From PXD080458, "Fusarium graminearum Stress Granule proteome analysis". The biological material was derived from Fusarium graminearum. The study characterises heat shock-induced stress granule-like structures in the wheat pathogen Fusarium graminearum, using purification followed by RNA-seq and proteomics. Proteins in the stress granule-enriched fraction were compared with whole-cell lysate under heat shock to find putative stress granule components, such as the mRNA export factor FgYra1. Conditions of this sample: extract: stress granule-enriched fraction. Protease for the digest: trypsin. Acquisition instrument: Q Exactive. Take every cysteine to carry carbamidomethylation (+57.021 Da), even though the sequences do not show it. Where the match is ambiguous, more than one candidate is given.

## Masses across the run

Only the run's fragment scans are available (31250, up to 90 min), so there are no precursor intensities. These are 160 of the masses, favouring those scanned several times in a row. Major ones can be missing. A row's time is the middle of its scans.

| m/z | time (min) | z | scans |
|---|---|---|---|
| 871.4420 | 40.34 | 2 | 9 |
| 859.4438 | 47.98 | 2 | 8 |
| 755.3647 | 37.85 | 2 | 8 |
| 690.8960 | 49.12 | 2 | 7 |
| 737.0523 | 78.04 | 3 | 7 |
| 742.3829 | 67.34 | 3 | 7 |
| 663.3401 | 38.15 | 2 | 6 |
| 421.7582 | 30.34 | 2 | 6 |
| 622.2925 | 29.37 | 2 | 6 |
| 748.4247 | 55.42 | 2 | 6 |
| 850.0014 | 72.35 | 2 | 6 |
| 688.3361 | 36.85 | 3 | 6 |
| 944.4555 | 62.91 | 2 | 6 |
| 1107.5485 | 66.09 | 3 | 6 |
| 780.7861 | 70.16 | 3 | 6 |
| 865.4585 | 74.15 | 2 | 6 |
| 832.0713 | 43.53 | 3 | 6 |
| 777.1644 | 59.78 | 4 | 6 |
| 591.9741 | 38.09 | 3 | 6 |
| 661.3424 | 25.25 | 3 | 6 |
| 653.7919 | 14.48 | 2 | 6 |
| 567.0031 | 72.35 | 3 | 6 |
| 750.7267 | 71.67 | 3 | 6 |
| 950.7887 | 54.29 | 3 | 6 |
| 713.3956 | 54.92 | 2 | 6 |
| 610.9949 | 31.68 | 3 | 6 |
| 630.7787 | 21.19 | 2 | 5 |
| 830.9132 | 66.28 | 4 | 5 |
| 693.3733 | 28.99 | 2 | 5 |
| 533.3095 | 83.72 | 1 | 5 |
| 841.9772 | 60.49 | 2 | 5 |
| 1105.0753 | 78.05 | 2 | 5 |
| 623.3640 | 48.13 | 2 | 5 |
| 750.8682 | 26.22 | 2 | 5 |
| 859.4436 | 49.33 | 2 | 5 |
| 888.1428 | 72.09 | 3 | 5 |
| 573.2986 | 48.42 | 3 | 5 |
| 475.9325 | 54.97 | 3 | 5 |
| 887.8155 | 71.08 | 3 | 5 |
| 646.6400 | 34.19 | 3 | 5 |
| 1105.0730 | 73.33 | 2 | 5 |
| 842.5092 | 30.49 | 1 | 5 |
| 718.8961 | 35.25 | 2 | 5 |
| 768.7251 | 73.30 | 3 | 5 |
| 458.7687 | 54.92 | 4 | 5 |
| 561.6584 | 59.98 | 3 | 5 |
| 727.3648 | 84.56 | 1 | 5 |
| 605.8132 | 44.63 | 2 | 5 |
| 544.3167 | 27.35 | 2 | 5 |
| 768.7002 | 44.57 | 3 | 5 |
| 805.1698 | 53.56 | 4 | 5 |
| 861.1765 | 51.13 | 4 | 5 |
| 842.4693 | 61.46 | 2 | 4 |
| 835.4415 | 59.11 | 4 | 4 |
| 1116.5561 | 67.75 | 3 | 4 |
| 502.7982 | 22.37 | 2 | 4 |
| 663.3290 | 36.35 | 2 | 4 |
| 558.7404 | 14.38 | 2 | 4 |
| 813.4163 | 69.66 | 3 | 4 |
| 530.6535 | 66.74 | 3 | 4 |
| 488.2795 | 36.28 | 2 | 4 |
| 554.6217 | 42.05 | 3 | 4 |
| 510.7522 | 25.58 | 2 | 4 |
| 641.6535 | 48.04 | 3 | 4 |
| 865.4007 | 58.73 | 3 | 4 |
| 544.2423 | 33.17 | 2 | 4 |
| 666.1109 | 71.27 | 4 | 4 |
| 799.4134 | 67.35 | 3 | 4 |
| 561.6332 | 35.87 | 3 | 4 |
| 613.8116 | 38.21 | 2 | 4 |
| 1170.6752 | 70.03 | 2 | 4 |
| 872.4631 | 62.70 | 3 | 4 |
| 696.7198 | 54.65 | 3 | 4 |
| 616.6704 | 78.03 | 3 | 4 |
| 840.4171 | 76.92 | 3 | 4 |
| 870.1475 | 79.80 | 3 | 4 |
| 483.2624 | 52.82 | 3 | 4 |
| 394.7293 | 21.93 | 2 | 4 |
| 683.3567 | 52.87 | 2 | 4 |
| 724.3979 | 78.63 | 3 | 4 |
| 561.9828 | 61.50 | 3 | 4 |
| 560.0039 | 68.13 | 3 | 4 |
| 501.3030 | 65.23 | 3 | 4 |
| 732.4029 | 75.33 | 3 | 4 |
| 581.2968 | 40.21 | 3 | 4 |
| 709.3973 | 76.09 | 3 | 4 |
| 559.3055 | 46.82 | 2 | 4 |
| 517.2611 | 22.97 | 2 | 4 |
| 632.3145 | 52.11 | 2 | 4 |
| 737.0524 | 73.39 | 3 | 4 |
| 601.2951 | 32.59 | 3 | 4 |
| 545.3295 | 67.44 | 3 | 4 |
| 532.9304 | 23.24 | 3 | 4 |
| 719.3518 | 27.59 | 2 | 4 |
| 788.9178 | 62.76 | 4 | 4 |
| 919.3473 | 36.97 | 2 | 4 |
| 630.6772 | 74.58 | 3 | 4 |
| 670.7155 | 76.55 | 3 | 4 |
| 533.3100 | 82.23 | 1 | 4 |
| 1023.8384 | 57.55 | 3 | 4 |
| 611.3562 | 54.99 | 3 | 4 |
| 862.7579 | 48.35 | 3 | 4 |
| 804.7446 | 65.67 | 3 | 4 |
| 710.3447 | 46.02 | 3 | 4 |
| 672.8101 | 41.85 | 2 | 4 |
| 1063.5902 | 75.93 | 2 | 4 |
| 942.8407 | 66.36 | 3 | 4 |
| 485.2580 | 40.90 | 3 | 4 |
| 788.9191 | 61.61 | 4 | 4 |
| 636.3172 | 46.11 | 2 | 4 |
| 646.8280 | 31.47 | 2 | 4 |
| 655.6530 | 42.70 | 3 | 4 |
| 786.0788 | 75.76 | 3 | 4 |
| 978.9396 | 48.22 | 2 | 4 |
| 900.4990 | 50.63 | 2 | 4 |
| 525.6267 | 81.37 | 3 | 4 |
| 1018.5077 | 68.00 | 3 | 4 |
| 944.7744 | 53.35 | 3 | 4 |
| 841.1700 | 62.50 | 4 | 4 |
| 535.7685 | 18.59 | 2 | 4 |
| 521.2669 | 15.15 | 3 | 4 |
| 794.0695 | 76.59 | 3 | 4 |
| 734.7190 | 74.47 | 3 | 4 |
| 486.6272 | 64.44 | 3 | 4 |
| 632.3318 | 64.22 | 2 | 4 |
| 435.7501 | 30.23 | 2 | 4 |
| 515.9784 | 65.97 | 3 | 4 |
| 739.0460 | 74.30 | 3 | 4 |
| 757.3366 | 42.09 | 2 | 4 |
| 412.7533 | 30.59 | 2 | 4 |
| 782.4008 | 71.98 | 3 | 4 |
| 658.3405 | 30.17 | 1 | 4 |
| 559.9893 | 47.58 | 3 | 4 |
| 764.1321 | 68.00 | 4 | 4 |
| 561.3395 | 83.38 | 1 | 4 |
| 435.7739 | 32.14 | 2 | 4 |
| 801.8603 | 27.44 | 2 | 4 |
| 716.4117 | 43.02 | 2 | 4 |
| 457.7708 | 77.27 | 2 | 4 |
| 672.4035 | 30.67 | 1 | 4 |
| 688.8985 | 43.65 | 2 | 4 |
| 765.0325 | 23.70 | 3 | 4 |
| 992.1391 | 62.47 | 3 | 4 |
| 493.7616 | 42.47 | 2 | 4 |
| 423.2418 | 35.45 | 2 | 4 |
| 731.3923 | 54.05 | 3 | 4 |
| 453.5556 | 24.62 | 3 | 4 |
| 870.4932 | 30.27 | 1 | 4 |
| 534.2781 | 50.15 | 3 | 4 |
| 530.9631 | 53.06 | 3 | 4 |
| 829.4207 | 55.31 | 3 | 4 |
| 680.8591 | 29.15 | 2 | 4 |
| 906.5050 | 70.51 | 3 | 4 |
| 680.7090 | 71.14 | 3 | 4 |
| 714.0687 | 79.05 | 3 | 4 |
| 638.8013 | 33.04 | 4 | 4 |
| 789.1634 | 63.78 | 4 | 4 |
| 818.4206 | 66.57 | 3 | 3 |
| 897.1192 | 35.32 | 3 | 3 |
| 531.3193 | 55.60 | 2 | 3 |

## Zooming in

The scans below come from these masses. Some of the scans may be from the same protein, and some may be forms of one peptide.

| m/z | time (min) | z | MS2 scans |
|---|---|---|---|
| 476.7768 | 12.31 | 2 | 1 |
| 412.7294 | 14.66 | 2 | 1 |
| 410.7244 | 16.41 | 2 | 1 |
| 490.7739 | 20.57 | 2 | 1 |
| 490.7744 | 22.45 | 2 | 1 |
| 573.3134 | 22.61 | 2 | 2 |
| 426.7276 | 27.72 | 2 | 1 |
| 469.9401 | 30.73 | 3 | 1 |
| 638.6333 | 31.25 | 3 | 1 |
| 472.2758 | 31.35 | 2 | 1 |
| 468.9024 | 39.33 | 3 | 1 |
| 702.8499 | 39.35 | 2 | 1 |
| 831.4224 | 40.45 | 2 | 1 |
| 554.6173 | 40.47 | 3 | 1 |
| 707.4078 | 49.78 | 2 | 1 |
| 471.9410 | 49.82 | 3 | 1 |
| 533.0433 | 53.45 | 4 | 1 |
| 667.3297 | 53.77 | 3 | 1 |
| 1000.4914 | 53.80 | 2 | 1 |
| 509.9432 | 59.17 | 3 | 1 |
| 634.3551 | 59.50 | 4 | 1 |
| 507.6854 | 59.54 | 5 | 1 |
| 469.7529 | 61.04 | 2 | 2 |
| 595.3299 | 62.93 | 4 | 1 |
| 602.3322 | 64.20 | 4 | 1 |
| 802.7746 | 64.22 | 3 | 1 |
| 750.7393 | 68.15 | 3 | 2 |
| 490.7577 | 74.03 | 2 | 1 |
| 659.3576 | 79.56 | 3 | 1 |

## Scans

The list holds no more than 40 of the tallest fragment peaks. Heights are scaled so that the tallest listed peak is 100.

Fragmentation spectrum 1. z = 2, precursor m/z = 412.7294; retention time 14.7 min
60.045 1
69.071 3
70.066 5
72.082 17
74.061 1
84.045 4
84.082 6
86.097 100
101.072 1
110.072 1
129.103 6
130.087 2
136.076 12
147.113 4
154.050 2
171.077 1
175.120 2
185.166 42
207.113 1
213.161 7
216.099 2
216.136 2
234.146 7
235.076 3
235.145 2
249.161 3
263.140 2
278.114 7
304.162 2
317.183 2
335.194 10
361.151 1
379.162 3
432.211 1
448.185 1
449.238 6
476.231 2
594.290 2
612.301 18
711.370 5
Potential peptides:
1) IVYNTSK (99%)
From: Uncharacterized protein (FUG_LOCUS122077, A0A4U9F712, Gibberella zeae)
Marked peaks: 147.113 = y1 | 234.146 = y2 | 335.194 = y3 | 449.238 = y4 | 612.301 = y5 | 711.370 = y6 | 213.161 = b2 | 129.103 = y1-H2O | 130.087 = y1-NH3 | 216.136 = y2-H2O | 317.183 = y3-H2O | 432.211 = y4-NH3 | 594.290 = y5-H2O | 185.166 = a2 | 216.099 = int NT | 235.145 = int VY-CO | 263.140 = int VY | 278.114 = int YN | 361.151 = int YNT-H2O | 379.162 = int YNT | 60.045 = imm S | 72.082 = imm V | 74.061 = imm T | 84.082 = imm K-NH3 | 86.097 = imm L/I | 136.076 = imm Y

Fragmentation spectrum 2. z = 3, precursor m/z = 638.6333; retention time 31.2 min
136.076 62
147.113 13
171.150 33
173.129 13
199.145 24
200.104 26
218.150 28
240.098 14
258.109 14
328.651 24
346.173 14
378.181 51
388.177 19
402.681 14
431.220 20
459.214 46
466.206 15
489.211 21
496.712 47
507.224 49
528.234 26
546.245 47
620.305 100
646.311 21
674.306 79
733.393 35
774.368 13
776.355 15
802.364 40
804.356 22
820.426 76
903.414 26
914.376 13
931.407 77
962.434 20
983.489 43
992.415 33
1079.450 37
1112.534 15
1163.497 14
Potential peptides:
1) RACASQQEYSIIECAK (99%)
From: Uncharacterized protein (FUG_LOCUS122077, A0A4U9F712, Gibberella zeae)
Marked peaks: 147.113 = y1 | 218.150 = y2 | 378.181 = y3 | 507.224 = y4 | 620.305 = y5 | 733.393 = y6 | 820.426 = y7 | 983.489 = y8 | 1112.534 = y9 | 388.177 = b3 | 459.214 = b4 | 546.245 = b5 | 674.306 = b6 | 802.364 = b7 | 931.407 = b8 | 466.206 = b8^2 | 489.211 = y4-H2O | 528.234 = b5-H2O | 328.651 = b6-H2O^2 | 914.376 = b8-NH3 | 1163.497 = b10-H2O | 431.220 = a4 | 646.311 = a6 | 774.368 = a7 | 903.414 = a8 | 240.098 = int QE-H2O | 258.109 = int QE | 136.076 = imm Y

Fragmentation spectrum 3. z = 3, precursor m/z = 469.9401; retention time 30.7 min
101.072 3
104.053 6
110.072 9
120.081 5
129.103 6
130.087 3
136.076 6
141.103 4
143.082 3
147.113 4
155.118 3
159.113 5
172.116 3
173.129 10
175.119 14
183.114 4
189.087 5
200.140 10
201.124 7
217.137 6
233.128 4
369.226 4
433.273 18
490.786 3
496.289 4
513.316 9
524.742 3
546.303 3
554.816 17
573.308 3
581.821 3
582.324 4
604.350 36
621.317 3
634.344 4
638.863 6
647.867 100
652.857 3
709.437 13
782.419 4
Potential peptides:
1) ISVQDRPVPQIR (99%)
From: Enoyl reductase (ER) domain-containing protein (FUG_LOCUS541829, A0A4V6J830, Gibberella zeae)
Marked peaks: 175.119 = y1 | 513.316 = y4 | 709.437 = y6 | 433.273 = y7^2 | 490.786 = y8^2 | 554.816 = y9^2 | 604.350 = y10^2 | 647.867 = y11^2 | 201.124 = b2 | 496.289 = y4-NH3 | 546.303 = y9-NH3^2 | 638.863 = y11-H2O^2 | 183.114 = b2-H2O | 173.129 = a2 | 101.072 = imm Q

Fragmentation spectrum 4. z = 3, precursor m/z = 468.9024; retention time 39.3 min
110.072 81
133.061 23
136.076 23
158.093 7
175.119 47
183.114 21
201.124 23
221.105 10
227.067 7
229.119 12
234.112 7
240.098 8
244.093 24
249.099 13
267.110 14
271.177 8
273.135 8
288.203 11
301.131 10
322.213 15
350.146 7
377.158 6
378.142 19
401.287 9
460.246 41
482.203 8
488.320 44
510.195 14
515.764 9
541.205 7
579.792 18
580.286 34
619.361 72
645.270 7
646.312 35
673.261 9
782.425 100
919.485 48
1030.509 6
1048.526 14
Potential peptides:
1) LDQEHYMSLIR (99%)
From: Uncharacterized protein (FUG_LOCUS122077, A0A4U9F712, Gibberella zeae)
Marked peaks: 175.119 = y1 | 288.203 = y2 | 401.287 = y3 | 488.320 = y4 | 619.361 = y5 | 782.425 = y6 | 919.485 = y7 | 460.246 = y7^2 | 1048.526 = y8 | 646.312 = y10^2 | 229.119 = b2 | 158.093 = y1-NH3 | 271.177 = y2-NH3 | 1030.509 = y8-H2O | 515.764 = y8-H2O^2 | 579.792 = y9-H2O^2 | 580.286 = y9-NH3^2 | 201.124 = a2 | 244.093 = int DQ | 249.099 = int EH-H2O | 267.110 = int EH | 273.135 = int HY-CO | 301.131 = int HY | 510.195 = int DQEH | 110.072 = imm H | 136.076 = imm Y

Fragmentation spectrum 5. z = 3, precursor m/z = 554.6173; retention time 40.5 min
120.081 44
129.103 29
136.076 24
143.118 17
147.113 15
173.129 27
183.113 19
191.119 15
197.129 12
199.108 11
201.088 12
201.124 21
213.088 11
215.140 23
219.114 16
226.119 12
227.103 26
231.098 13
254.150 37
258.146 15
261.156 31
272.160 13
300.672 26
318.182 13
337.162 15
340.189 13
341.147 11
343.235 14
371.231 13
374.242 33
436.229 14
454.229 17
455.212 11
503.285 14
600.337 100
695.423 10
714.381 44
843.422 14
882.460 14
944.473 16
Potential peptides:
1) LSAVFAETENPELNK (99%)
From: Uncharacterized protein (FUG_LOCUS122077, A0A4U9F712, Gibberella zeae)
Marked peaks: 147.113 = y1 | 261.156 = y2 | 374.242 = y3 | 503.285 = y4 | 600.337 = y5 | 300.672 = y5^2 | 714.381 = y6 | 843.422 = y7 | 944.473 = y8 | 201.124 = b2 | 272.160 = b3 | 371.231 = b4 | 129.103 = y1-H2O | 183.113 = b2-H2O | 254.150 = b3-H2O | 173.129 = a2 | 343.235 = a4 | 191.119 = int FA-CO | 199.108 = int PE-CO | 201.088 = int AE | 213.088 = int ET-H2O | 219.114 = int FA | 227.103 = int PE | 231.098 = int ET | 258.146 = int SAV | 318.182 = int AVF | 340.189 = int PEL | 341.147 = int ENP | 454.229 = int NPEL | 120.081 = imm F

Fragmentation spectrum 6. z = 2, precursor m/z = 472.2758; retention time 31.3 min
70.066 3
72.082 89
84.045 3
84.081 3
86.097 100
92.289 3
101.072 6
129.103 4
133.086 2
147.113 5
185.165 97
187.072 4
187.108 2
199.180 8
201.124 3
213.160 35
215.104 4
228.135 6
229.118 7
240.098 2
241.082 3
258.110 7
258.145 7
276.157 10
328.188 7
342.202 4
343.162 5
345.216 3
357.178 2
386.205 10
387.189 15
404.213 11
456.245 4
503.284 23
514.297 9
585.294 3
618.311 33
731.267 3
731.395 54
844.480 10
Potential peptides:
1) VLIDVQEK (99%)
From: Uncharacterized protein (FUG_LOCUS122077, A0A4U9F712, Gibberella zeae)
Marked peaks: 147.113 = y1 | 276.157 = y2 | 404.213 = y3 | 503.284 = y4 | 618.311 = y5 | 731.395 = y6 | 844.480 = y7 | 213.160 = b2 | 129.103 = y1-H2O | 258.145 = y2-H2O | 386.205 = y3-H2O | 387.189 = y3-NH3 | 185.165 = a2 | 187.108 = int DV-CO | 201.124 = int ID-CO | 215.104 = int DV | 228.135 = int VQ | 229.118 = int ID | 240.098 = int QE-H2O | 258.110 = int QE | 328.188 = int IDV | 342.202 = int LID | 343.162 = int DVQ | 357.178 = int VQE | 456.245 = int IDVQ | 72.082 = imm V | 84.045 = imm E-H2O | 84.081 = imm K-NH3 | 86.097 = imm L/I | 101.072 = imm Q

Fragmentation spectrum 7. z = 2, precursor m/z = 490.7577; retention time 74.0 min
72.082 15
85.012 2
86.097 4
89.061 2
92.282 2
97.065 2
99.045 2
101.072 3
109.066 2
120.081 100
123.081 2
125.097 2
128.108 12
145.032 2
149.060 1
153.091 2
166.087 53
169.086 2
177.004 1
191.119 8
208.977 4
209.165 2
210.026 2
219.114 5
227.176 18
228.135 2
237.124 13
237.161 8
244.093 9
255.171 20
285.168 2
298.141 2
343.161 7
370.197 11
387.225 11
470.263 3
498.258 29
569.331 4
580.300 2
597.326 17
Potential peptides:
1) (+42.01)-LVDQVFAF (85%)
From: NADH-cytochrome b5 reductase (FUG_LOCUS245042, A0A2H3FXS3, Gibberella zeae)
Marked peaks: 166.087 = y1 | 237.124 = y2 | 255.171 = b2 | 370.197 = b3 | 498.258 = b4 | 597.326 = b5 | 219.114 = y2-H2O | 237.161 = b2-H2O | 580.300 = b5-NH3 | 128.108 = a1 | 227.176 = a2 | 470.263 = a4 | 569.331 = a5 | 228.135 = int QV | 244.093 = int DQ | 343.161 = int VDQ | 72.082 = imm V | 86.097 = imm L/I | 101.072 = imm Q | 120.081 = imm F

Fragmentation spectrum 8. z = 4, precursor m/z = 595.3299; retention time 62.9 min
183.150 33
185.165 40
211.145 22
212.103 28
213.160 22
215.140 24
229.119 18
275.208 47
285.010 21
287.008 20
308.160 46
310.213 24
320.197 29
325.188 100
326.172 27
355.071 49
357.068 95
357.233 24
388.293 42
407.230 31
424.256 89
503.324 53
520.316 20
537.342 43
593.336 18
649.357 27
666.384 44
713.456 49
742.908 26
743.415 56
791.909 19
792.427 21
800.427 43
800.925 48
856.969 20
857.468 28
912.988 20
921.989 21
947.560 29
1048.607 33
Potential peptides:
1) NPIVIELDGLEHTFSPIDIKK (99%)
From: Uncharacterized protein (FUG_LOCUS122077, A0A4U9F712, Gibberella zeae)
Marked peaks: 275.208 = y2 | 388.293 = y3 | 503.324 = y4 | 713.456 = y6 | 357.233 = y6^2 | 947.560 = y8 | 1048.607 = y9 | 593.336 = y10^2 | 742.908 = y13^2 | 800.427 = y14^2 | 856.969 = y15^2 | 212.103 = b2 | 325.188 = b3 | 424.256 = b4 | 537.342 = b5 | 666.384 = b6 | 791.909 = y14-NH3^2 | 308.160 = b3-NH3 | 407.230 = b4-NH3 | 520.316 = b5-NH3 | 649.357 = b6-NH3 | 183.150 = int PI-CO | 185.165 = int IV-CO | 211.145 = int PI | 213.160 = int IV | 229.119 = int LD | 310.213 = int PIV | 326.172 = int PID | 800.925 = y14^2+i | 857.468 = y15^2+i

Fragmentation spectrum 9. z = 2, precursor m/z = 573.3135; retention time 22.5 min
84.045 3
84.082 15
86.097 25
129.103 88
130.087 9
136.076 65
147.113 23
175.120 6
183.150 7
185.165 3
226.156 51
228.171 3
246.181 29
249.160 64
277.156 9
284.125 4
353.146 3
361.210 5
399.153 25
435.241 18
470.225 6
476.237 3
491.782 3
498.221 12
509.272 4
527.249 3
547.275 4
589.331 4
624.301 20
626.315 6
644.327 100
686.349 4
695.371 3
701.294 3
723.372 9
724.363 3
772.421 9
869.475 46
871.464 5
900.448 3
Potential peptides:
1) YLPKPADDVK (99%)
From: NADH-cytochrome b5 reductase (FUG_LOCUS245042, A0A2H3FXS3, Gibberella zeae)
Marked peaks: 147.113 = y1 | 246.181 = y2 | 361.210 = y3 | 476.237 = y4 | 547.275 = y5 | 644.327 = y6 | 772.421 = y7 | 869.475 = y8 | 435.241 = y8^2 | 491.782 = y9^2 | 277.156 = b2 | 900.448 = b8 | 129.103 = y1-H2O | 130.087 = y1-NH3 | 228.171 = y2-H2O | 626.315 = y6-H2O | 249.160 = a2 | 226.156 = int PK | 284.125 = int PAD | 399.153 = int PADD | 498.221 = int PADDV | 509.272 = int PKPAD | 624.301 = int PKPADD | 84.082 = imm K-NH3 | 86.097 = imm L/I | 136.076 = imm Y

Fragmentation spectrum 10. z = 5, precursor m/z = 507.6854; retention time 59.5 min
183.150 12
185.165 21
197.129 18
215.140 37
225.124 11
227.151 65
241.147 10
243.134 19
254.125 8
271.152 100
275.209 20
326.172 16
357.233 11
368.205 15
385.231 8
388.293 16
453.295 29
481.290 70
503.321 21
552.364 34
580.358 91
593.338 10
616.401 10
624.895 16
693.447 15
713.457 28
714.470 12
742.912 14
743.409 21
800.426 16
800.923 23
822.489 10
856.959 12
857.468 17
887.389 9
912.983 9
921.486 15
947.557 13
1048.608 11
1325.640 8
Against scan 8, this peptide measures about 156.10 Da heavier. Recurring here: scan 8's y6, y6^2, y8, y9, y10^2, y13^2, y14^2 and y15^2. Shifted by that mass: scan 8's b2 to 368.205 (b3 here), b3 to 481.290 (b4 here), b4 to 580.358 (b5 here), b5 to 693.447 (b6 here), b6 to 822.489 (b7 here).
Potential peptides:
1) RNPIVIELDGLEHTFSPIDIKK (99%)
From: Uncharacterized protein (FUG_LOCUS122077, A0A4U9F712, Gibberella zeae)
Marked peaks: 275.209 = y2 | 388.293 = y3 | 503.321 = y4 | 616.401 = y5 | 713.457 = y6 | 357.233 = y6^2 | 947.557 = y8 | 1048.608 = y9 | 593.338 = y10^2 | 742.912 = y13^2 | 800.426 = y14^2 | 856.959 = y15^2 | 921.486 = y16^2 | 271.152 = b2 | 368.205 = b3 | 481.290 = b4 | 241.147 = b4^2 | 580.358 = b5 | 693.447 = b6 | 822.489 = b7 | 912.983 = y16-NH3^2 | 254.125 = b2-NH3 | 453.295 = a4 | 552.364 = a5 | 215.140 = int IE-CO | 225.124 = int IE-H2O | 243.134 = int IE | 326.172 = int PID | 743.409 = y13^2+i | 800.923 = y14^2+i | 857.468 = y15^2+i

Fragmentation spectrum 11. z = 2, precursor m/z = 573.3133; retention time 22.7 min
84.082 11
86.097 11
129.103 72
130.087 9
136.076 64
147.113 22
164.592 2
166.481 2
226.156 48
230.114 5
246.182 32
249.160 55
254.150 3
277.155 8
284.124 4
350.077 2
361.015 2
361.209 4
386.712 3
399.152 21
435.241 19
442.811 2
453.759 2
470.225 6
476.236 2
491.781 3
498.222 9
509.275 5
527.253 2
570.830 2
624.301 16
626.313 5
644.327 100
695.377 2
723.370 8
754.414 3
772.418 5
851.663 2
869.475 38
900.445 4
The same precursor as scan 9 and at about the same time. Shared peaks include scan 9's y2, y3, y4, y6, y7, y8, y8^2 and y9^2.
Potential peptides:
1) YLPKPADDVK (99%)
From: NADH-cytochrome b5 reductase (FUG_LOCUS245042, A0A2H3FXS3, Gibberella zeae)
Marked peaks: 147.113 = y1 | 246.182 = y2 | 361.209 = y3 | 476.236 = y4 | 644.327 = y6 | 772.418 = y7 | 386.712 = y7^2 | 869.475 = y8 | 435.241 = y8^2 | 491.781 = y9^2 | 277.155 = b2 | 900.445 = b8 | 129.103 = y1-H2O | 130.087 = y1-NH3 | 626.313 = y6-H2O | 754.414 = y7-H2O | 249.160 = a2 | 226.156 = int PK | 284.124 = int PAD | 399.152 = int PADD | 498.222 = int PADDV | 509.275 = int PKPAD | 624.301 = int PKPADD | 84.082 = imm K-NH3 | 86.097 = imm L/I | 136.076 = imm Y

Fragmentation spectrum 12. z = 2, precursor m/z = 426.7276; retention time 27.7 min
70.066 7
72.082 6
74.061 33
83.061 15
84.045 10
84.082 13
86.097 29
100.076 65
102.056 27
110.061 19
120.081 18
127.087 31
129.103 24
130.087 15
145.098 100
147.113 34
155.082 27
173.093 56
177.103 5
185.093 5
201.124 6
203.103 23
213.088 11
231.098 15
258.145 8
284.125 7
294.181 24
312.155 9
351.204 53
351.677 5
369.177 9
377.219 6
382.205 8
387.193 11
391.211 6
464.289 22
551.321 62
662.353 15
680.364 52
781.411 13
Potential peptides:
1) ATESLGFK (99%)
From: NADH-cytochrome b5 reductase (FUG_LOCUS245042, A0A2H3FXS3, Gibberella zeae)
Marked peaks: 147.113 = y1 | 294.181 = y2 | 351.204 = y3 | 464.289 = y4 | 551.321 = y5 | 680.364 = y6 | 781.411 = y7 | 391.211 = y7^2 | 173.093 = b2 | 129.103 = y1-H2O | 130.087 = y1-NH3 | 662.353 = y6-H2O | 382.205 = y7-H2O^2 | 155.082 = b2-H2O | 284.125 = b3-H2O | 145.098 = a2 | 201.124 = int SL | 203.103 = int TE-CO | 213.088 = int TE-H2O | 231.098 = int TE | 258.145 = int SLG | 74.061 = imm T | 84.045 = imm E-H2O | 84.082 = imm K-NH3 | 86.097 = imm L/I | 102.056 = imm E | 120.081 = imm F

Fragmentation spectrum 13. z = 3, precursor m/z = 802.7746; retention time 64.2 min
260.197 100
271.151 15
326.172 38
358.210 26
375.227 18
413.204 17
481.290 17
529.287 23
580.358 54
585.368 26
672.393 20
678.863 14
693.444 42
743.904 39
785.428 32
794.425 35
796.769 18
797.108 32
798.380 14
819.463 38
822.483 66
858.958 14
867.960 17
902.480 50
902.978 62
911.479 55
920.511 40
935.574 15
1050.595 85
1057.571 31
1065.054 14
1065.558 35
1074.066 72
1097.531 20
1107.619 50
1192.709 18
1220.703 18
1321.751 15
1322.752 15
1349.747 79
Compared with scan 10, this peptide measures about 128.09 Da lighter. Shared peaks include scan 10's b2, b4, b5, b6 and b7. Shifted by that mass: that scan's y3 to 260.197 (y2 here), y4 to 375.227 (y3 here), y6 to 585.368 (y5 here), y8 to 819.463 (y7 here), y9 to 920.511 (y8 here).
Potential peptides:
1) RNPIVIELDGLEHTFSPIDIK (99%)
From: Uncharacterized protein (FUG_LOCUS122077, A0A4U9F712, Gibberella zeae)
Marked peaks: 260.197 = y2 | 375.227 = y3 | 585.368 = y5 | 672.393 = y6 | 819.463 = y7 | 920.511 = y8 | 1057.571 = y9 | 529.287 = y9^2 | 678.863 = y12^2 | 271.151 = b2 | 481.290 = b4 | 580.358 = b5 | 693.444 = b6 | 822.483 = b7 | 935.574 = b8 | 1050.595 = b9 | 1107.619 = b10 | 1220.703 = b11 | 1349.747 = b12 | 743.904 = b13^2 | 794.425 = b14^2 | 867.960 = b15^2 | 911.479 = b16^2 | 1074.066 = b19^2 | 785.428 = b14-H2O^2 | 858.958 = b15-H2O^2 | 902.480 = b16-H2O^2 | 902.978 = b16-NH3^2 | 1065.054 = b19-H2O^2 | 1065.558 = b19-NH3^2 | 1192.709 = a11 | 1321.751 = a12 | 796.769 = parent-H2O^3 | 797.108 = parent-NH3^3 | 326.172 = int PID | 413.204 = int SPID | 1322.752 = a12+i

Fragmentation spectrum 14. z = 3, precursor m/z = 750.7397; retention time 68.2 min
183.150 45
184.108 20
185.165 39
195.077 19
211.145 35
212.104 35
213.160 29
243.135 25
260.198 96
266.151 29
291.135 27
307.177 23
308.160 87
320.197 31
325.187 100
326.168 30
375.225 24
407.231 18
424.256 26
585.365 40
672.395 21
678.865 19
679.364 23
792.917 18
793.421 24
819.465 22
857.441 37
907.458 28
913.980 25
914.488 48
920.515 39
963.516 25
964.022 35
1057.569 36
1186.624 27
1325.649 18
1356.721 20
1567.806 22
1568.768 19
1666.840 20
Compared with scan 8, this peptide measures about 128.09 Da lighter. The peaks in common include scan 8's b2, b3 and b4. Shifted by that mass: scan 8's y3 to 260.198 (y2 here), y4 to 375.225 (y3 here), y6 to 585.365 (y5 here), y8 to 819.465 (y7 here), y9 to 920.515 (y8 here).
Potential peptides:
1) NPIVIELDGLEHTFSPIDIK (99%)
From: Uncharacterized protein (FUG_LOCUS122077, A0A4U9F712, Gibberella zeae)
Marked peaks: 260.198 = y2 | 375.225 = y3 | 585.365 = y5 | 672.395 = y6 | 819.465 = y7 | 920.515 = y8 | 1057.569 = y9 | 1186.624 = y10 | 1356.721 = y12 | 678.865 = y12^2 | 792.917 = y14^2 | 857.441 = y15^2 | 913.980 = y16^2 | 963.516 = y17^2 | 212.104 = b2 | 325.187 = b3 | 424.256 = b4 | 1567.806 = y14-NH3 | 195.077 = b2-NH3 | 307.177 = b3-H2O | 308.160 = b3-NH3 | 407.231 = b4-NH3 | 184.108 = a2 | 183.150 = int PI-CO | 185.165 = int IV-CO | 211.145 = int PI | 213.160 = int IV | 243.135 = int IE | 679.364 = y12^2+i | 793.421 = y14^2+i | 914.488 = y16^2+i | 964.022 = y17^2+i

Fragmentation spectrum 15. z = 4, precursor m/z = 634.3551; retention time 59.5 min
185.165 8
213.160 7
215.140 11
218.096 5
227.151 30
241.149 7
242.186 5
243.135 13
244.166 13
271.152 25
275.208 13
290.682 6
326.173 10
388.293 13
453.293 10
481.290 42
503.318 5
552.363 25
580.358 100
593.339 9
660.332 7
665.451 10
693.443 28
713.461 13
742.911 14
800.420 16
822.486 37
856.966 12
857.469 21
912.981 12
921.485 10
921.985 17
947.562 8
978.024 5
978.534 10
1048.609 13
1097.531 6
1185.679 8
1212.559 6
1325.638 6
Same neutral mass as scan 10, in a different charge state and at about the same time. Shared peaks include scan 10's y6, y8, y9, y10^2, y13^2, y14^2, y15^2 and y16^2.
Potential peptides:
1) RNPIVIELDGLEHTFSPIDIKK (99%)
From: Uncharacterized protein (FUG_LOCUS122077, A0A4U9F712, Gibberella zeae)
Marked peaks: 275.208 = y2 | 388.293 = y3 | 503.318 = y4 | 713.461 = y6 | 947.562 = y8 | 1048.609 = y9 | 593.339 = y10^2 | 742.911 = y13^2 | 800.420 = y14^2 | 856.966 = y15^2 | 921.485 = y16^2 | 978.024 = y17^2 | 271.152 = b2 | 481.290 = b4 | 241.149 = b4^2 | 580.358 = b5 | 290.682 = b5^2 | 693.443 = b6 | 822.486 = b7 | 912.981 = y16-NH3^2 | 453.293 = a4 | 552.363 = a5 | 665.451 = a6 | 185.165 = int IV-CO | 213.160 = int IV | 215.140 = int IE-CO | 242.186 = int IK | 243.135 = int IE | 326.173 = int PID | 857.469 = y15^2+i | 921.985 = y16^2+i | 978.534 = y17^2+i

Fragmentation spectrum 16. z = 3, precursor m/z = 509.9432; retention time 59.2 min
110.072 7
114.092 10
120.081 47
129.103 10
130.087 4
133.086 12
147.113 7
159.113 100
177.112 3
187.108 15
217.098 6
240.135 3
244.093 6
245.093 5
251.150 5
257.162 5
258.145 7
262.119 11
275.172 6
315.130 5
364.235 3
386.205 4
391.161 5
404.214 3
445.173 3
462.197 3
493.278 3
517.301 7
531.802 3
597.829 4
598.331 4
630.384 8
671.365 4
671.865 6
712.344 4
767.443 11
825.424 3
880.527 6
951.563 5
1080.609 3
Potential peptides:
1) SVFNEALHLLEQK (99%)
From: Enoyl reductase (ER) domain-containing protein (FUG_LOCUS541829, A0A4V6J830, Gibberella zeae)
Marked peaks: 147.113 = y1 | 275.172 = y2 | 404.214 = y3 | 517.301 = y4 | 630.384 = y5 | 767.443 = y6 | 880.527 = y7 | 951.563 = y8 | 1080.609 = y9 | 597.829 = y10^2 | 671.365 = y11^2 | 187.108 = b2 | 129.103 = y1-H2O | 130.087 = y1-NH3 | 257.162 = y2-H2O | 258.145 = y2-NH3 | 386.205 = y3-H2O | 531.802 = y9-H2O^2 | 159.113 = a2 | 244.093 = int NE | 251.150 = int LH | 262.119 = int FN | 315.130 = int NEA | 364.235 = int LHL | 391.161 = int FNE | 462.197 = int FNEA | 493.278 = int HLLE | 110.072 = imm H | 120.081 = imm F | 598.331 = y10^2+i | 671.865 = y11^2+i

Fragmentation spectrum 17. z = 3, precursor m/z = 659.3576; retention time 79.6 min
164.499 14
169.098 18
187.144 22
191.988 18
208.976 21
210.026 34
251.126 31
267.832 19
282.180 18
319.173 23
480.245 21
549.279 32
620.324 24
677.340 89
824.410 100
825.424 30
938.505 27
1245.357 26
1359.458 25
Potential peptides:
1) VSILEPAVETLFGAVMGSR (90%)
From: Ppx/GppA phosphatase domain-containing protein (MDCFG202_LOCUS328561, A0A9N8RGB3, Gibberella zeae)
Marked peaks: 319.173 = y3 | 549.279 = y5 | 620.324 = y6 | 677.340 = y7 | 824.410 = y8 | 938.505 = b9 | 169.098 = b2-H2O | 282.180 = b3-H2O

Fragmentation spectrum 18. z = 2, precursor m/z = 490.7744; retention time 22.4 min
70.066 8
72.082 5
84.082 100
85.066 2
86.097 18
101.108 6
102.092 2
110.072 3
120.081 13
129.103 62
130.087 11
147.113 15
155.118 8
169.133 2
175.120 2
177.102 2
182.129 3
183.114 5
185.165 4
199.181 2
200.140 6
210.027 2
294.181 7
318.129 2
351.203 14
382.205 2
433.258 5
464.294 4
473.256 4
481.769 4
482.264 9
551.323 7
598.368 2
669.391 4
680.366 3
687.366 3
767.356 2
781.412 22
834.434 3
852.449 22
Against scan 12, the neutral mass is about 128.09 Da heavier. Recurring here: scan 12's y1, y2, y3, y4, y5, y6 and y7.
Potential peptides:
1) KATESLGFK (99%)
From: NADH-cytochrome b5 reductase (FUG_LOCUS245042, A0A2H3FXS3, Gibberella zeae)
Marked peaks: 147.113 = y1 | 294.181 = y2 | 351.203 = y3 | 464.294 = y4 | 551.323 = y5 | 680.366 = y6 | 781.412 = y7 | 852.449 = y8 | 200.140 = b2 | 687.366 = b7 | 834.434 = b8 | 129.103 = y1-H2O | 130.087 = y1-NH3 | 382.205 = y7-H2O^2 | 182.129 = b2-H2O | 183.114 = b2-NH3 | 101.108 = a1 | 481.769 = parent-H2O^2 | 482.264 = parent-NH3^2 | 318.129 = int TES | 84.082 = imm K-NH3 | 86.097 = imm L/I | 120.081 = imm F

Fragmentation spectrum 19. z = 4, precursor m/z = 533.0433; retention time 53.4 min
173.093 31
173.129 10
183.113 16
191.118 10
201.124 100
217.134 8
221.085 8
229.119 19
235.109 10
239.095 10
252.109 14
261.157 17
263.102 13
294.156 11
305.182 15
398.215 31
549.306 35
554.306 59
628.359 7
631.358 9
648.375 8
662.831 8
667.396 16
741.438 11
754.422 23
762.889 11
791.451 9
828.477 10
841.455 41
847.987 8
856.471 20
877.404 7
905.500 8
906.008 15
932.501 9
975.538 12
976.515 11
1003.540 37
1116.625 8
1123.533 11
Potential peptides:
1) TAFDIVRPFGAISSIGVHNK (99%)
From: Enoyl reductase (ER) domain-containing protein (FUG_LOCUS541829, A0A4V6J830, Gibberella zeae)
Marked peaks: 261.157 = y2 | 398.215 = y3 | 554.306 = y5 | 667.396 = y6 | 754.422 = y7 | 841.455 = y8 | 791.451 = y15^2 | 847.987 = y16^2 | 905.500 = y17^2 | 173.093 = b2 | 294.156 = int GVH | 906.008 = y17^2+i

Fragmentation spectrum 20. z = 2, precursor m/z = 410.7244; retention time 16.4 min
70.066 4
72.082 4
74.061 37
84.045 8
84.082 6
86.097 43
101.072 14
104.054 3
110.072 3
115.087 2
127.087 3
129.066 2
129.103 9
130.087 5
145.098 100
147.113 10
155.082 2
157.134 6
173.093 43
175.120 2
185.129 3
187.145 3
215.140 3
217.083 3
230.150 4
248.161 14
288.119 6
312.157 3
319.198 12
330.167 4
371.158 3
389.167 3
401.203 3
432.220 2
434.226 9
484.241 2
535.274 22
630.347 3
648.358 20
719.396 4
Potential peptides:
1) TALTDATK (99%)
From: Uncharacterized protein (FUG_LOCUS122077, A0A4U9F712, Gibberella zeae)
Marked peaks: 147.113 = y1 | 248.161 = y2 | 319.198 = y3 | 434.226 = y4 | 535.274 = y5 | 648.358 = y6 | 719.396 = y7 | 173.093 = b2 | 129.103 = y1-H2O | 130.087 = y1-NH3 | 230.150 = y2-H2O | 630.347 = y6-H2O | 155.082 = b2-H2O | 484.241 = b5-H2O | 74.061 = a1 | 145.098 = a2 | 157.134 = int AL-CO | 185.129 = int AL | 187.145 = int LT-CO | 215.140 = int LT | 217.083 = int TD | 288.119 = int TDA | 312.157 = int LTD-H2O | 330.167 = int LTD | 389.167 = int TDAT | 401.203 = int ALTD | 84.082 = imm K-NH3 | 86.097 = imm L/I

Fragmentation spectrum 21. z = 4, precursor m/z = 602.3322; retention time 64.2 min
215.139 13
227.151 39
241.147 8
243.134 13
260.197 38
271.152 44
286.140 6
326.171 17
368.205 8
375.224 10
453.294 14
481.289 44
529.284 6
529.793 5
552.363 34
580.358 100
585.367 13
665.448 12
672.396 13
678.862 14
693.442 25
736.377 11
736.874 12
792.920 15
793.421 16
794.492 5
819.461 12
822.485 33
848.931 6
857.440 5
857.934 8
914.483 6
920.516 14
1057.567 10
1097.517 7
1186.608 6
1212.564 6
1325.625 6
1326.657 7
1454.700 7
Same neutral mass as scan 13, in a different charge state and at about the same time. Recurring here: that scan's y3, y5, y6, y7, y8, y9, y9^2 and y12^2.
Potential peptides:
1) RNPIVIELDGLEHTFSPIDIK (99%)
From: Uncharacterized protein (FUG_LOCUS122077, A0A4U9F712, Gibberella zeae)
Marked peaks: 260.197 = y2 | 375.224 = y3 | 585.367 = y5 | 672.396 = y6 | 819.461 = y7 | 920.516 = y8 | 1057.567 = y9 | 529.284 = y9^2 | 1186.608 = y10 | 678.862 = y12^2 | 736.377 = y13^2 | 792.920 = y14^2 | 857.440 = y15^2 | 271.152 = b2 | 368.205 = b3 | 481.289 = b4 | 241.147 = b4^2 | 580.358 = b5 | 693.442 = b6 | 822.485 = b7 | 848.931 = y15-NH3^2 | 453.294 = a4 | 552.363 = a5 | 665.448 = a6 | 794.492 = a7 | 215.139 = int IE-CO | 243.134 = int IE | 286.140 = int LDG | 326.171 = int PID | 736.874 = y13^2+i | 793.421 = y14^2+i | 857.934 = y15^2+i

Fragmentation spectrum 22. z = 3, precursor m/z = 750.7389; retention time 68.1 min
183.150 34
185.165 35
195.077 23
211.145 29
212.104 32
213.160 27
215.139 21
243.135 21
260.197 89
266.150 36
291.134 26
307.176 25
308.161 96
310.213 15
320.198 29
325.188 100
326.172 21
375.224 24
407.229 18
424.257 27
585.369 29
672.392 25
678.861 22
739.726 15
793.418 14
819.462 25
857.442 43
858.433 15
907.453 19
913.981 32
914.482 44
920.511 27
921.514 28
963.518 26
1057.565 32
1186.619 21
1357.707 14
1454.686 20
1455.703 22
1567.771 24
The same precursor as scan 14 and at about the same time. Shared peaks include that scan's y7, y8, y9, y10, y12^2, y15^2, y16^2 and y17^2.
Potential peptides:
1) NPIVIELDGLEHTFSPIDIK (99%)
From: Uncharacterized protein (FUG_LOCUS122077, A0A4U9F712, Gibberella zeae)
Marked peaks: 260.197 = y2 | 375.224 = y3 | 585.369 = y5 | 672.392 = y6 | 819.462 = y7 | 920.511 = y8 | 1057.565 = y9 | 1186.619 = y10 | 678.861 = y12^2 | 857.442 = y15^2 | 913.981 = y16^2 | 963.518 = y17^2 | 212.104 = b2 | 325.188 = b3 | 424.257 = b4 | 195.077 = b2-NH3 | 307.176 = b3-H2O | 308.161 = b3-NH3 | 407.229 = b4-NH3 | 183.150 = int PI-CO | 185.165 = int IV-CO | 211.145 = int PI | 213.160 = int IV | 215.139 = int IE-CO | 243.135 = int IE | 310.213 = int PIV | 326.172 = int PID | 914.482 = y16^2+i | 921.514 = y8+i

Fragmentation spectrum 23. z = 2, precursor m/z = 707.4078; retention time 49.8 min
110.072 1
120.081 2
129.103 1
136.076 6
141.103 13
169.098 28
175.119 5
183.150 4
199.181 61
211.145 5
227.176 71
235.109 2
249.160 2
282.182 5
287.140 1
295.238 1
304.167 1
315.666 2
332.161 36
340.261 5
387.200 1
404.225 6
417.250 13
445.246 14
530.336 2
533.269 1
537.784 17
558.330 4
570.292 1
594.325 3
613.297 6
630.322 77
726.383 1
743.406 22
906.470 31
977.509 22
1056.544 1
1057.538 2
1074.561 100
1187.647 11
Potential peptides:
1) IILPAYLPETQR (99%)
From: Uncharacterized protein (FUG_LOCUS122077, A0A4U9F712, Gibberella zeae)
Marked peaks: 175.119 = y1 | 404.225 = y3 | 533.269 = y4 | 630.322 = y5 | 743.406 = y6 | 906.470 = y7 | 977.509 = y8 | 1074.561 = y9 | 537.784 = y9^2 | 1187.647 = y10 | 594.325 = y10^2 | 227.176 = b2 | 340.261 = b3 | 387.200 = y3-NH3 | 613.297 = y5-NH3 | 726.383 = y6-NH3 | 1056.544 = y9-H2O | 1057.538 = y9-NH3 | 199.181 = a2 | 141.103 = int PA-CO | 169.098 = int PA | 183.150 = int LP-CO | 211.145 = int LP | 235.109 = int AY | 282.182 = int LPA | 332.161 = int PAY | 445.246 = int LPAY | 136.076 = imm Y

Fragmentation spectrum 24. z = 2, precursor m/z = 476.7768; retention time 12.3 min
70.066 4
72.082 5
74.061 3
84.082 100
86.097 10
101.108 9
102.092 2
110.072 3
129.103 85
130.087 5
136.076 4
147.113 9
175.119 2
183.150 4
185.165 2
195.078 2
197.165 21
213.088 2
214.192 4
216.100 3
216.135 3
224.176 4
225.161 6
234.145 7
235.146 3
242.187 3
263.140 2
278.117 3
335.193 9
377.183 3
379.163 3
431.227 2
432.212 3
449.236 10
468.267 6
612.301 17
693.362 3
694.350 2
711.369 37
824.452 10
Compared with scan 1, this peptide measures about 128.09 Da heavier. The peaks in common include that scan's y1, y2, y3, y4, y5 and y6.
Potential peptides:
1) KIVYNTSK (99%)
From: Uncharacterized protein (FUG_LOCUS122077, A0A4U9F712, Gibberella zeae)
Marked peaks: 147.113 = y1 | 234.145 = y2 | 335.193 = y3 | 449.236 = y4 | 612.301 = y5 | 711.369 = y6 | 824.452 = y7 | 242.187 = b2 | 129.103 = y1-H2O | 130.087 = y1-NH3 | 216.135 = y2-H2O | 431.227 = y4-H2O | 432.212 = y4-NH3 | 693.362 = y6-H2O | 224.176 = b2-H2O | 225.161 = b2-NH3 | 101.108 = a1 | 214.192 = a2 | 468.267 = parent-NH3^2 | 216.100 = int NT | 235.146 = int VY-CO | 263.140 = int VY | 278.117 = int YN | 377.183 = int VYN | 379.163 = int YNT | 72.082 = imm V | 74.061 = imm T | 84.082 = imm K-NH3 | 86.097 = imm L/I | 136.076 = imm Y

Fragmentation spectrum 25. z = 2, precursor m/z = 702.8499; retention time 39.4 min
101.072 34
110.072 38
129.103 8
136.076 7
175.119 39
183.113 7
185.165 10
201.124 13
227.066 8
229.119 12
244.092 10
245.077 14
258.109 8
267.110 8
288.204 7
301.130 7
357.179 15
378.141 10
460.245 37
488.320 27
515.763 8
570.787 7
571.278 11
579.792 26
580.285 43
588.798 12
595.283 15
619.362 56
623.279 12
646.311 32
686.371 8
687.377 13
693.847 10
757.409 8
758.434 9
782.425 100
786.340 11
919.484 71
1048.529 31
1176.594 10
Same neutral mass as scan 4, in a different charge state and at about the same time. The peaks in common include scan 4's y2, y4, y5, y6, y7, y7^2, y8 and y10^2.
Potential peptides:
1) LDQEHYMSLIR (99%)
From: Uncharacterized protein (FUG_LOCUS122077, A0A4U9F712, Gibberella zeae)
Marked peaks: 175.119 = y1 | 288.204 = y2 | 488.320 = y4 | 619.362 = y5 | 782.425 = y6 | 919.484 = y7 | 460.245 = y7^2 | 1048.529 = y8 | 1176.594 = y9 | 588.798 = y9^2 | 646.311 = y10^2 | 229.119 = b2 | 357.179 = b3 | 623.279 = b5 | 786.340 = b6 | 515.763 = y8-H2O^2 | 579.792 = y9-H2O^2 | 580.285 = y9-NH3^2 | 201.124 = a2 | 595.283 = a5 | 693.847 = parent-H2O^2 | 244.092 = int DQ | 258.109 = int QE | 267.110 = int EH | 301.130 = int HY | 101.072 = imm Q | 110.072 = imm H | 136.076 = imm Y

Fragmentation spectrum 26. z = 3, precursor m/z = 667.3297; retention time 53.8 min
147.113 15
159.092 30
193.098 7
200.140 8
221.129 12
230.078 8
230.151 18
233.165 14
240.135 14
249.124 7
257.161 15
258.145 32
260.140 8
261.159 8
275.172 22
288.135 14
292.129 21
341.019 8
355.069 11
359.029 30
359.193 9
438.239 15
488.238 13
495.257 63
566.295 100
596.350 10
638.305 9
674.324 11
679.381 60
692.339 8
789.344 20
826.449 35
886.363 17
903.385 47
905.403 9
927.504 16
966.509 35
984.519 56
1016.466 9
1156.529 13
Potential peptides:
1) TKEEWDNIGTFLAGYQK (99%)
From: Uncharacterized protein (FUG_LOCUS122077, A0A4U9F712, Gibberella zeae)
Marked peaks: 147.113 = y1 | 275.172 = y2 | 438.239 = y3 | 495.257 = y4 | 566.295 = y5 | 679.381 = y6 | 826.449 = y7 | 927.504 = y8 | 984.519 = y9 | 230.151 = b2 | 359.193 = b3 | 488.238 = b4 | 674.324 = b5 | 789.344 = b6 | 903.385 = b7 | 1016.466 = b8 | 257.161 = y2-H2O | 258.145 = y2-NH3 | 966.509 = y9-H2O | 886.363 = b7-NH3 | 1156.529 = b10-H2O | 221.129 = int TF-CO | 230.078 = int DN | 233.165 = int FL-CO | 249.124 = int TF | 261.159 = int FL | 292.129 = int YQ | 159.092 = imm W

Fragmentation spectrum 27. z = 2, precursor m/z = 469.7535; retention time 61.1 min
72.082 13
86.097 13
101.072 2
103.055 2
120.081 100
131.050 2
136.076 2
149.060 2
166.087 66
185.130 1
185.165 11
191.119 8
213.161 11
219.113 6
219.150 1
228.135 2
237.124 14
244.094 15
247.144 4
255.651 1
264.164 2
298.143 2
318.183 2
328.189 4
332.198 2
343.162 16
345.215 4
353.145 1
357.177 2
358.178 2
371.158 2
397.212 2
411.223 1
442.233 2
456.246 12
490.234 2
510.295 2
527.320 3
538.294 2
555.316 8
Compared with scan 7, the neutral mass is about 42.01 Da lighter. Shared peaks include scan 7's y1 and y2. Shifted by that mass: that scan's b2 to 213.161, b3 to 328.189, b4 to 456.246, b5 to 555.316.
Potential peptides:
1) LVDQVFAF (99%)
From: NADH-cytochrome b5 reductase (FUG_LOCUS245042, A0A2H3FXS3, Gibberella zeae)
Marked peaks: 166.087 = y1 | 237.124 = y2 | 213.161 = b2 | 328.189 = b3 | 456.246 = b4 | 555.316 = b5 | 219.113 = y2-H2O | 538.294 = b5-NH3 | 185.165 = a2 | 527.320 = a5 | 219.150 = int VF-CO | 228.135 = int QV | 244.094 = int DQ | 247.144 = int VF | 318.183 = int VFA | 343.162 = int VDQ | 442.233 = int VDQV | 490.234 = int DQVF | 72.082 = imm V | 86.097 = imm L/I | 101.072 = imm Q | 120.081 = imm F

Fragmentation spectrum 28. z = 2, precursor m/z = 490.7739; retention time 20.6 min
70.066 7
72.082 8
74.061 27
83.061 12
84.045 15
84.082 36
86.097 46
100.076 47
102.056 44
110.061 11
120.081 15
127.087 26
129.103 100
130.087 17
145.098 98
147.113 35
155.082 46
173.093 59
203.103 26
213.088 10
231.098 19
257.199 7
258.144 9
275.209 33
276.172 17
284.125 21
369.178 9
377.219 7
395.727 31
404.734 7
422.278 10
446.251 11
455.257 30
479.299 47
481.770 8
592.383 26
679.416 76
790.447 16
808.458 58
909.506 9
Against scan 12, this peptide measures about 128.09 Da heavier. The peaks in common include scan 12's b2 and y1. Moved by the same mass: that scan's y2 to 422.278 (y3 here), y3 to 479.299 (y4 here), y4 to 592.383 (y5 here), y5 to 679.416 (y6 here), y6 to 808.458 (y7 here).
Potential peptides:
1) ATESLGFKK (99%)
From: NADH-cytochrome b5 reductase (FUG_LOCUS245042, A0A2H3FXS3, Gibberella zeae)
Marked peaks: 147.113 = y1 | 275.209 = y2 | 422.278 = y3 | 479.299 = y4 | 592.383 = y5 | 679.416 = y6 | 808.458 = y7 | 404.734 = y7^2 | 909.506 = y8 | 455.257 = y8^2 | 173.093 = b2 | 129.103 = y1-H2O | 130.087 = y1-NH3 | 257.199 = y2-H2O | 790.447 = y7-H2O | 395.727 = y7-H2O^2 | 446.251 = y8-H2O^2 | 155.082 = b2-H2O | 284.125 = b3-H2O | 145.098 = a2 | 481.770 = parent-H2O^2 | 203.103 = int TE-CO | 213.088 = int TE-H2O | 231.098 = int TE | 258.144 = int SLG | 276.172 = int FK | 74.061 = imm T | 84.045 = imm E-H2O | 84.082 = imm K-NH3 | 86.097 = imm L/I | 102.056 = imm E | 120.081 = imm F

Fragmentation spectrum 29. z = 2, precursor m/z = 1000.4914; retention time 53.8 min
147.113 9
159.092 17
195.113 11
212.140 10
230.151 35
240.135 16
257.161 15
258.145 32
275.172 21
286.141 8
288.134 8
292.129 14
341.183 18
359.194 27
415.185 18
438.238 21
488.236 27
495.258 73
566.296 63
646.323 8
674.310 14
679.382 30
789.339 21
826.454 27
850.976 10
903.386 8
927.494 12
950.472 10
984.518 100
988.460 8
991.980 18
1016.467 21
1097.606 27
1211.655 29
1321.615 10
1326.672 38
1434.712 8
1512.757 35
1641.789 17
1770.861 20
The same neutral mass as scan 26, in a different charge state and at about the same time. The peaks in common include scan 26's y2, y3, y4, y5, y6, y7, y8 and y9.
Potential peptides:
1) TKEEWDNIGTFLAGYQK (99%)
From: Uncharacterized protein (FUG_LOCUS122077, A0A4U9F712, Gibberella zeae)
Marked peaks: 147.113 = y1 | 275.172 = y2 | 438.238 = y3 | 495.258 = y4 | 566.296 = y5 | 679.382 = y6 | 826.454 = y7 | 927.494 = y8 | 984.518 = y9 | 1097.606 = y10 | 1211.655 = y11 | 1326.672 = y12 | 1512.757 = y13 | 1641.789 = y14 | 1770.861 = y15 | 230.151 = b2 | 359.194 = b3 | 488.236 = b4 | 674.310 = b5 | 789.339 = b6 | 903.386 = b7 | 1016.467 = b8 | 1321.615 = b11 | 1434.712 = b12 | 257.161 = y2-H2O | 258.145 = y2-NH3 | 212.140 = b2-H2O | 341.183 = b3-H2O | 646.323 = a5 | 991.980 = parent-NH3^2 | 292.129 = int YQ | 159.092 = imm W

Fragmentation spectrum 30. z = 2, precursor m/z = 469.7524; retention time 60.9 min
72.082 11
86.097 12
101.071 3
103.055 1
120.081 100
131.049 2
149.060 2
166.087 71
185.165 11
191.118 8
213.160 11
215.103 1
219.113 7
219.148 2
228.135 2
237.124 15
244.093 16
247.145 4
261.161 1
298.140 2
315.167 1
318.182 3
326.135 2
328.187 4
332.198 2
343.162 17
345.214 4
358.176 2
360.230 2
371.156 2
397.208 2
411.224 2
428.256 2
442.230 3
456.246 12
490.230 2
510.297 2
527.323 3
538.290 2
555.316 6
Same precursor as scan 27 and at about the same time. The peaks in common include scan 27's b2, b3, b4, b5, y1 and y2.
Potential peptides:
1) LVDQVFAF (99%)
From: NADH-cytochrome b5 reductase (FUG_LOCUS245042, A0A2H3FXS3, Gibberella zeae)
Marked peaks: 166.087 = y1 | 237.124 = y2 | 213.160 = b2 | 328.187 = b3 | 456.246 = b4 | 555.316 = b5 | 219.113 = y2-H2O | 538.290 = b5-NH3 | 185.165 = a2 | 527.323 = a5 | 215.103 = int VD | 219.148 = int VF-CO | 228.135 = int QV | 244.093 = int DQ | 247.145 = int VF | 318.182 = int VFA | 343.162 = int VDQ | 442.230 = int VDQV | 490.230 = int DQVF | 72.082 = imm V | 86.097 = imm L/I | 101.071 = imm Q | 120.081 = imm F

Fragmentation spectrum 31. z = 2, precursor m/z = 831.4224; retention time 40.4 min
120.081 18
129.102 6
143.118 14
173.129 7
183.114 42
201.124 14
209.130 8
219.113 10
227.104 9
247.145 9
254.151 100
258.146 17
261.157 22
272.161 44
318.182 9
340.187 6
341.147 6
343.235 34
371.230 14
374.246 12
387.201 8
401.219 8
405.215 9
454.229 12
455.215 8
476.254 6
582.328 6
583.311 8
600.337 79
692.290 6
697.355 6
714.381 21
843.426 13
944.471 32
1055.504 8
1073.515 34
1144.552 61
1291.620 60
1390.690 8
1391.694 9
The same neutral mass as scan 5, at another charge and at about the same time. Recurring here: that scan's b2, b3, b4, y2, y5, y6, y7 and y8.
Potential peptides:
1) LSAVFAETENPELNK (99%)
From: Uncharacterized protein (FUG_LOCUS122077, A0A4U9F712, Gibberella zeae)
Marked peaks: 261.157 = y2 | 600.337 = y5 | 714.381 = y6 | 843.426 = y7 | 944.471 = y8 | 1073.515 = y9 | 1144.552 = y10 | 1291.620 = y11 | 1390.690 = y12 | 201.124 = b2 | 272.161 = b3 | 371.230 = b4 | 129.102 = y1-H2O | 582.328 = y5-H2O | 583.311 = y5-NH3 | 697.355 = y6-NH3 | 1055.504 = y9-H2O | 183.114 = b2-H2O | 254.151 = b3-H2O | 173.129 = a2 | 343.235 = a4 | 219.113 = int FA | 227.104 = int PE | 247.145 = int VF | 258.146 = int SAV | 318.182 = int AVF | 340.187 = int PEL | 341.147 = int ENP | 405.215 = int SAVF | 454.229 = int NPEL | 120.081 = imm F | 1391.694 = y12+i

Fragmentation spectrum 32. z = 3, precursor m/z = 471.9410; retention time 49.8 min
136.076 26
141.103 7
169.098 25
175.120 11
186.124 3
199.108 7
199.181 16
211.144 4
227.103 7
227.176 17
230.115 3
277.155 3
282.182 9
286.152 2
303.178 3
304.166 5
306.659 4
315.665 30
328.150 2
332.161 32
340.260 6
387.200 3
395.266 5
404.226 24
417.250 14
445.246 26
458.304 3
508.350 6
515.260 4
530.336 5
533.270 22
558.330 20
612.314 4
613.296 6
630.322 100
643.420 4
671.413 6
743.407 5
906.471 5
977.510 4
The same neutral mass as scan 23, at another charge and at about the same time. Shared peaks include that scan's b3, y1, y3, y4, y5, y6, y7 and y8.
Potential peptides:
1) IILPAYLPETQR (99%)
From: Uncharacterized protein (FUG_LOCUS122077, A0A4U9F712, Gibberella zeae)
Marked peaks: 175.120 = y1 | 303.178 = y2 | 404.226 = y3 | 533.270 = y4 | 630.322 = y5 | 315.665 = y5^2 | 743.407 = y6 | 906.471 = y7 | 977.510 = y8 | 227.176 = b2 | 340.260 = b3 | 508.350 = b5 | 671.413 = b6 | 286.152 = y2-NH3 | 387.200 = y3-NH3 | 515.260 = y4-H2O | 612.314 = y5-H2O | 613.296 = y5-NH3 | 306.659 = y5-H2O^2 | 199.181 = a2 | 643.420 = a6 | 141.103 = int PA-CO | 169.098 = int PA | 199.108 = int PE-CO | 211.144 = int LP | 227.103 = int PE | 230.115 = int TQ | 277.155 = int YL | 282.182 = int LPA | 328.150 = int PET | 332.161 = int PAY | 395.266 = int ILPA | 445.246 = int LPAY | 136.076 = imm Y

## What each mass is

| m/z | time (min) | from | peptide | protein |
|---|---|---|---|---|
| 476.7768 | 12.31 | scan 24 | KIVYNTSK | Uncharacterized protein (A0A4U9F712) |
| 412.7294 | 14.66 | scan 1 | IVYNTSK | Uncharacterized protein (A0A4U9F712) |
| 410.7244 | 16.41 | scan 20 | TALTDATK | Uncharacterized protein (A0A4U9F712) |
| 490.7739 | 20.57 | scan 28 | ATESLGFKK | NADH-cytochrome b5 reductase (A0A2H3FXS3) |
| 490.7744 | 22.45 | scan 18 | KATESLGFK | NADH-cytochrome b5 reductase (A0A2H3FXS3) |
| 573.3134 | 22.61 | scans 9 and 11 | YLPKPADDVK | NADH-cytochrome b5 reductase (A0A2H3FXS3) |
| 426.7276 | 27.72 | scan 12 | ATESLGFK | NADH-cytochrome b5 reductase (A0A2H3FXS3) |
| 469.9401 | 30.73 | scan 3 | ISVQDRPVPQIR | Enoyl reductase (ER) domain-containing protein (A0A4V6J830) |
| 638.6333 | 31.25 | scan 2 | RACASQQEYSIIECAK | Uncharacterized protein (A0A4U9F712) |
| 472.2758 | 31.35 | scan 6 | VLIDVQEK | Uncharacterized protein (A0A4U9F712) |
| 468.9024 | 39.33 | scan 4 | LDQEHYMSLIR | Uncharacterized protein (A0A4U9F712) |
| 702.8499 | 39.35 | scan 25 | LDQEHYMSLIR | Uncharacterized protein (A0A4U9F712) |
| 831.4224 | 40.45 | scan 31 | LSAVFAETENPELNK | Uncharacterized protein (A0A4U9F712) |
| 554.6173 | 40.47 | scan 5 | LSAVFAETENPELNK | Uncharacterized protein (A0A4U9F712) |
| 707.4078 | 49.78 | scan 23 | IILPAYLPETQR | Uncharacterized protein (A0A4U9F712) |
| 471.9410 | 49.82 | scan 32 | IILPAYLPETQR | Uncharacterized protein (A0A4U9F712) |
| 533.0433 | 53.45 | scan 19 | TAFDIVRPFGAISSIGVHNK | Enoyl reductase (ER) domain-containing protein (A0A4V6J830) |
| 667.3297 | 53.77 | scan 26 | TKEEWDNIGTFLAGYQK | Uncharacterized protein (A0A4U9F712) |
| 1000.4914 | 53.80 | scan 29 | TKEEWDNIGTFLAGYQK | Uncharacterized protein (A0A4U9F712) |
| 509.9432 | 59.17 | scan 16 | SVFNEALHLLEQK | Enoyl reductase (ER) domain-containing protein (A0A4V6J830) |
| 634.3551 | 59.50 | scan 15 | RNPIVIELDGLEHTFSPIDIKK | Uncharacterized protein (A0A4U9F712) |
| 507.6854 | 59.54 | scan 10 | RNPIVIELDGLEHTFSPIDIKK | Uncharacterized protein (A0A4U9F712) |
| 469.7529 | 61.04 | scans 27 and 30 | LVDQVFAF | NADH-cytochrome b5 reductase (A0A2H3FXS3) |
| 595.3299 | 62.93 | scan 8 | NPIVIELDGLEHTFSPIDIKK | Uncharacterized protein (A0A4U9F712) |
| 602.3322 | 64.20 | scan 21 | RNPIVIELDGLEHTFSPIDIK | Uncharacterized protein (A0A4U9F712) |
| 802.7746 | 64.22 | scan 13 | RNPIVIELDGLEHTFSPIDIK | Uncharacterized protein (A0A4U9F712) |
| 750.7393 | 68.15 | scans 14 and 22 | NPIVIELDGLEHTFSPIDIK | Uncharacterized protein (A0A4U9F712) |
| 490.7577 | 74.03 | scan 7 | (+42.01)-LVDQVFAF | NADH-cytochrome b5 reductase (A0A2H3FXS3) |
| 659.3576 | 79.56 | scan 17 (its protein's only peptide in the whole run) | VSILEPAVETLFGAVMGSR | Ppx/GppA phosphatase domain-containing protein (A0A9N8RGB3) (rests on one peptide) |

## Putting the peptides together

- Scans 1, 2, 4, 5, 6, 8, 10, 13, 14, 15, 20, 21, 22, 23, 24, 25, 26, 29, 31 and 32: 13 peptides of Uncharacterized protein (FUG_LOCUS122077, A0A4U9F712, Gibberella zeae). These scans cover residues 38-80, 86-107, 114-121, 125-141 and 146-172 of its 392 residues.
- Scans 3, 16 and 19: 3 peptides of Enoyl reductase (ER) domain-containing protein (FUG_LOCUS541829, A0A4V6J830, Gibberella zeae). These scans cover residues 18-29, 262-281 and 306-318 of its 354 residues.
- Scans 7, 9, 11, 12, 18, 27, 28 and 30: 5 peptides of NADH-cytochrome b5 reductase (FUG_LOCUS245042, A0A2H3FXS3, Gibberella zeae). These scans cover residues 267-276, 291-300 and 307-314 of its 314 residues.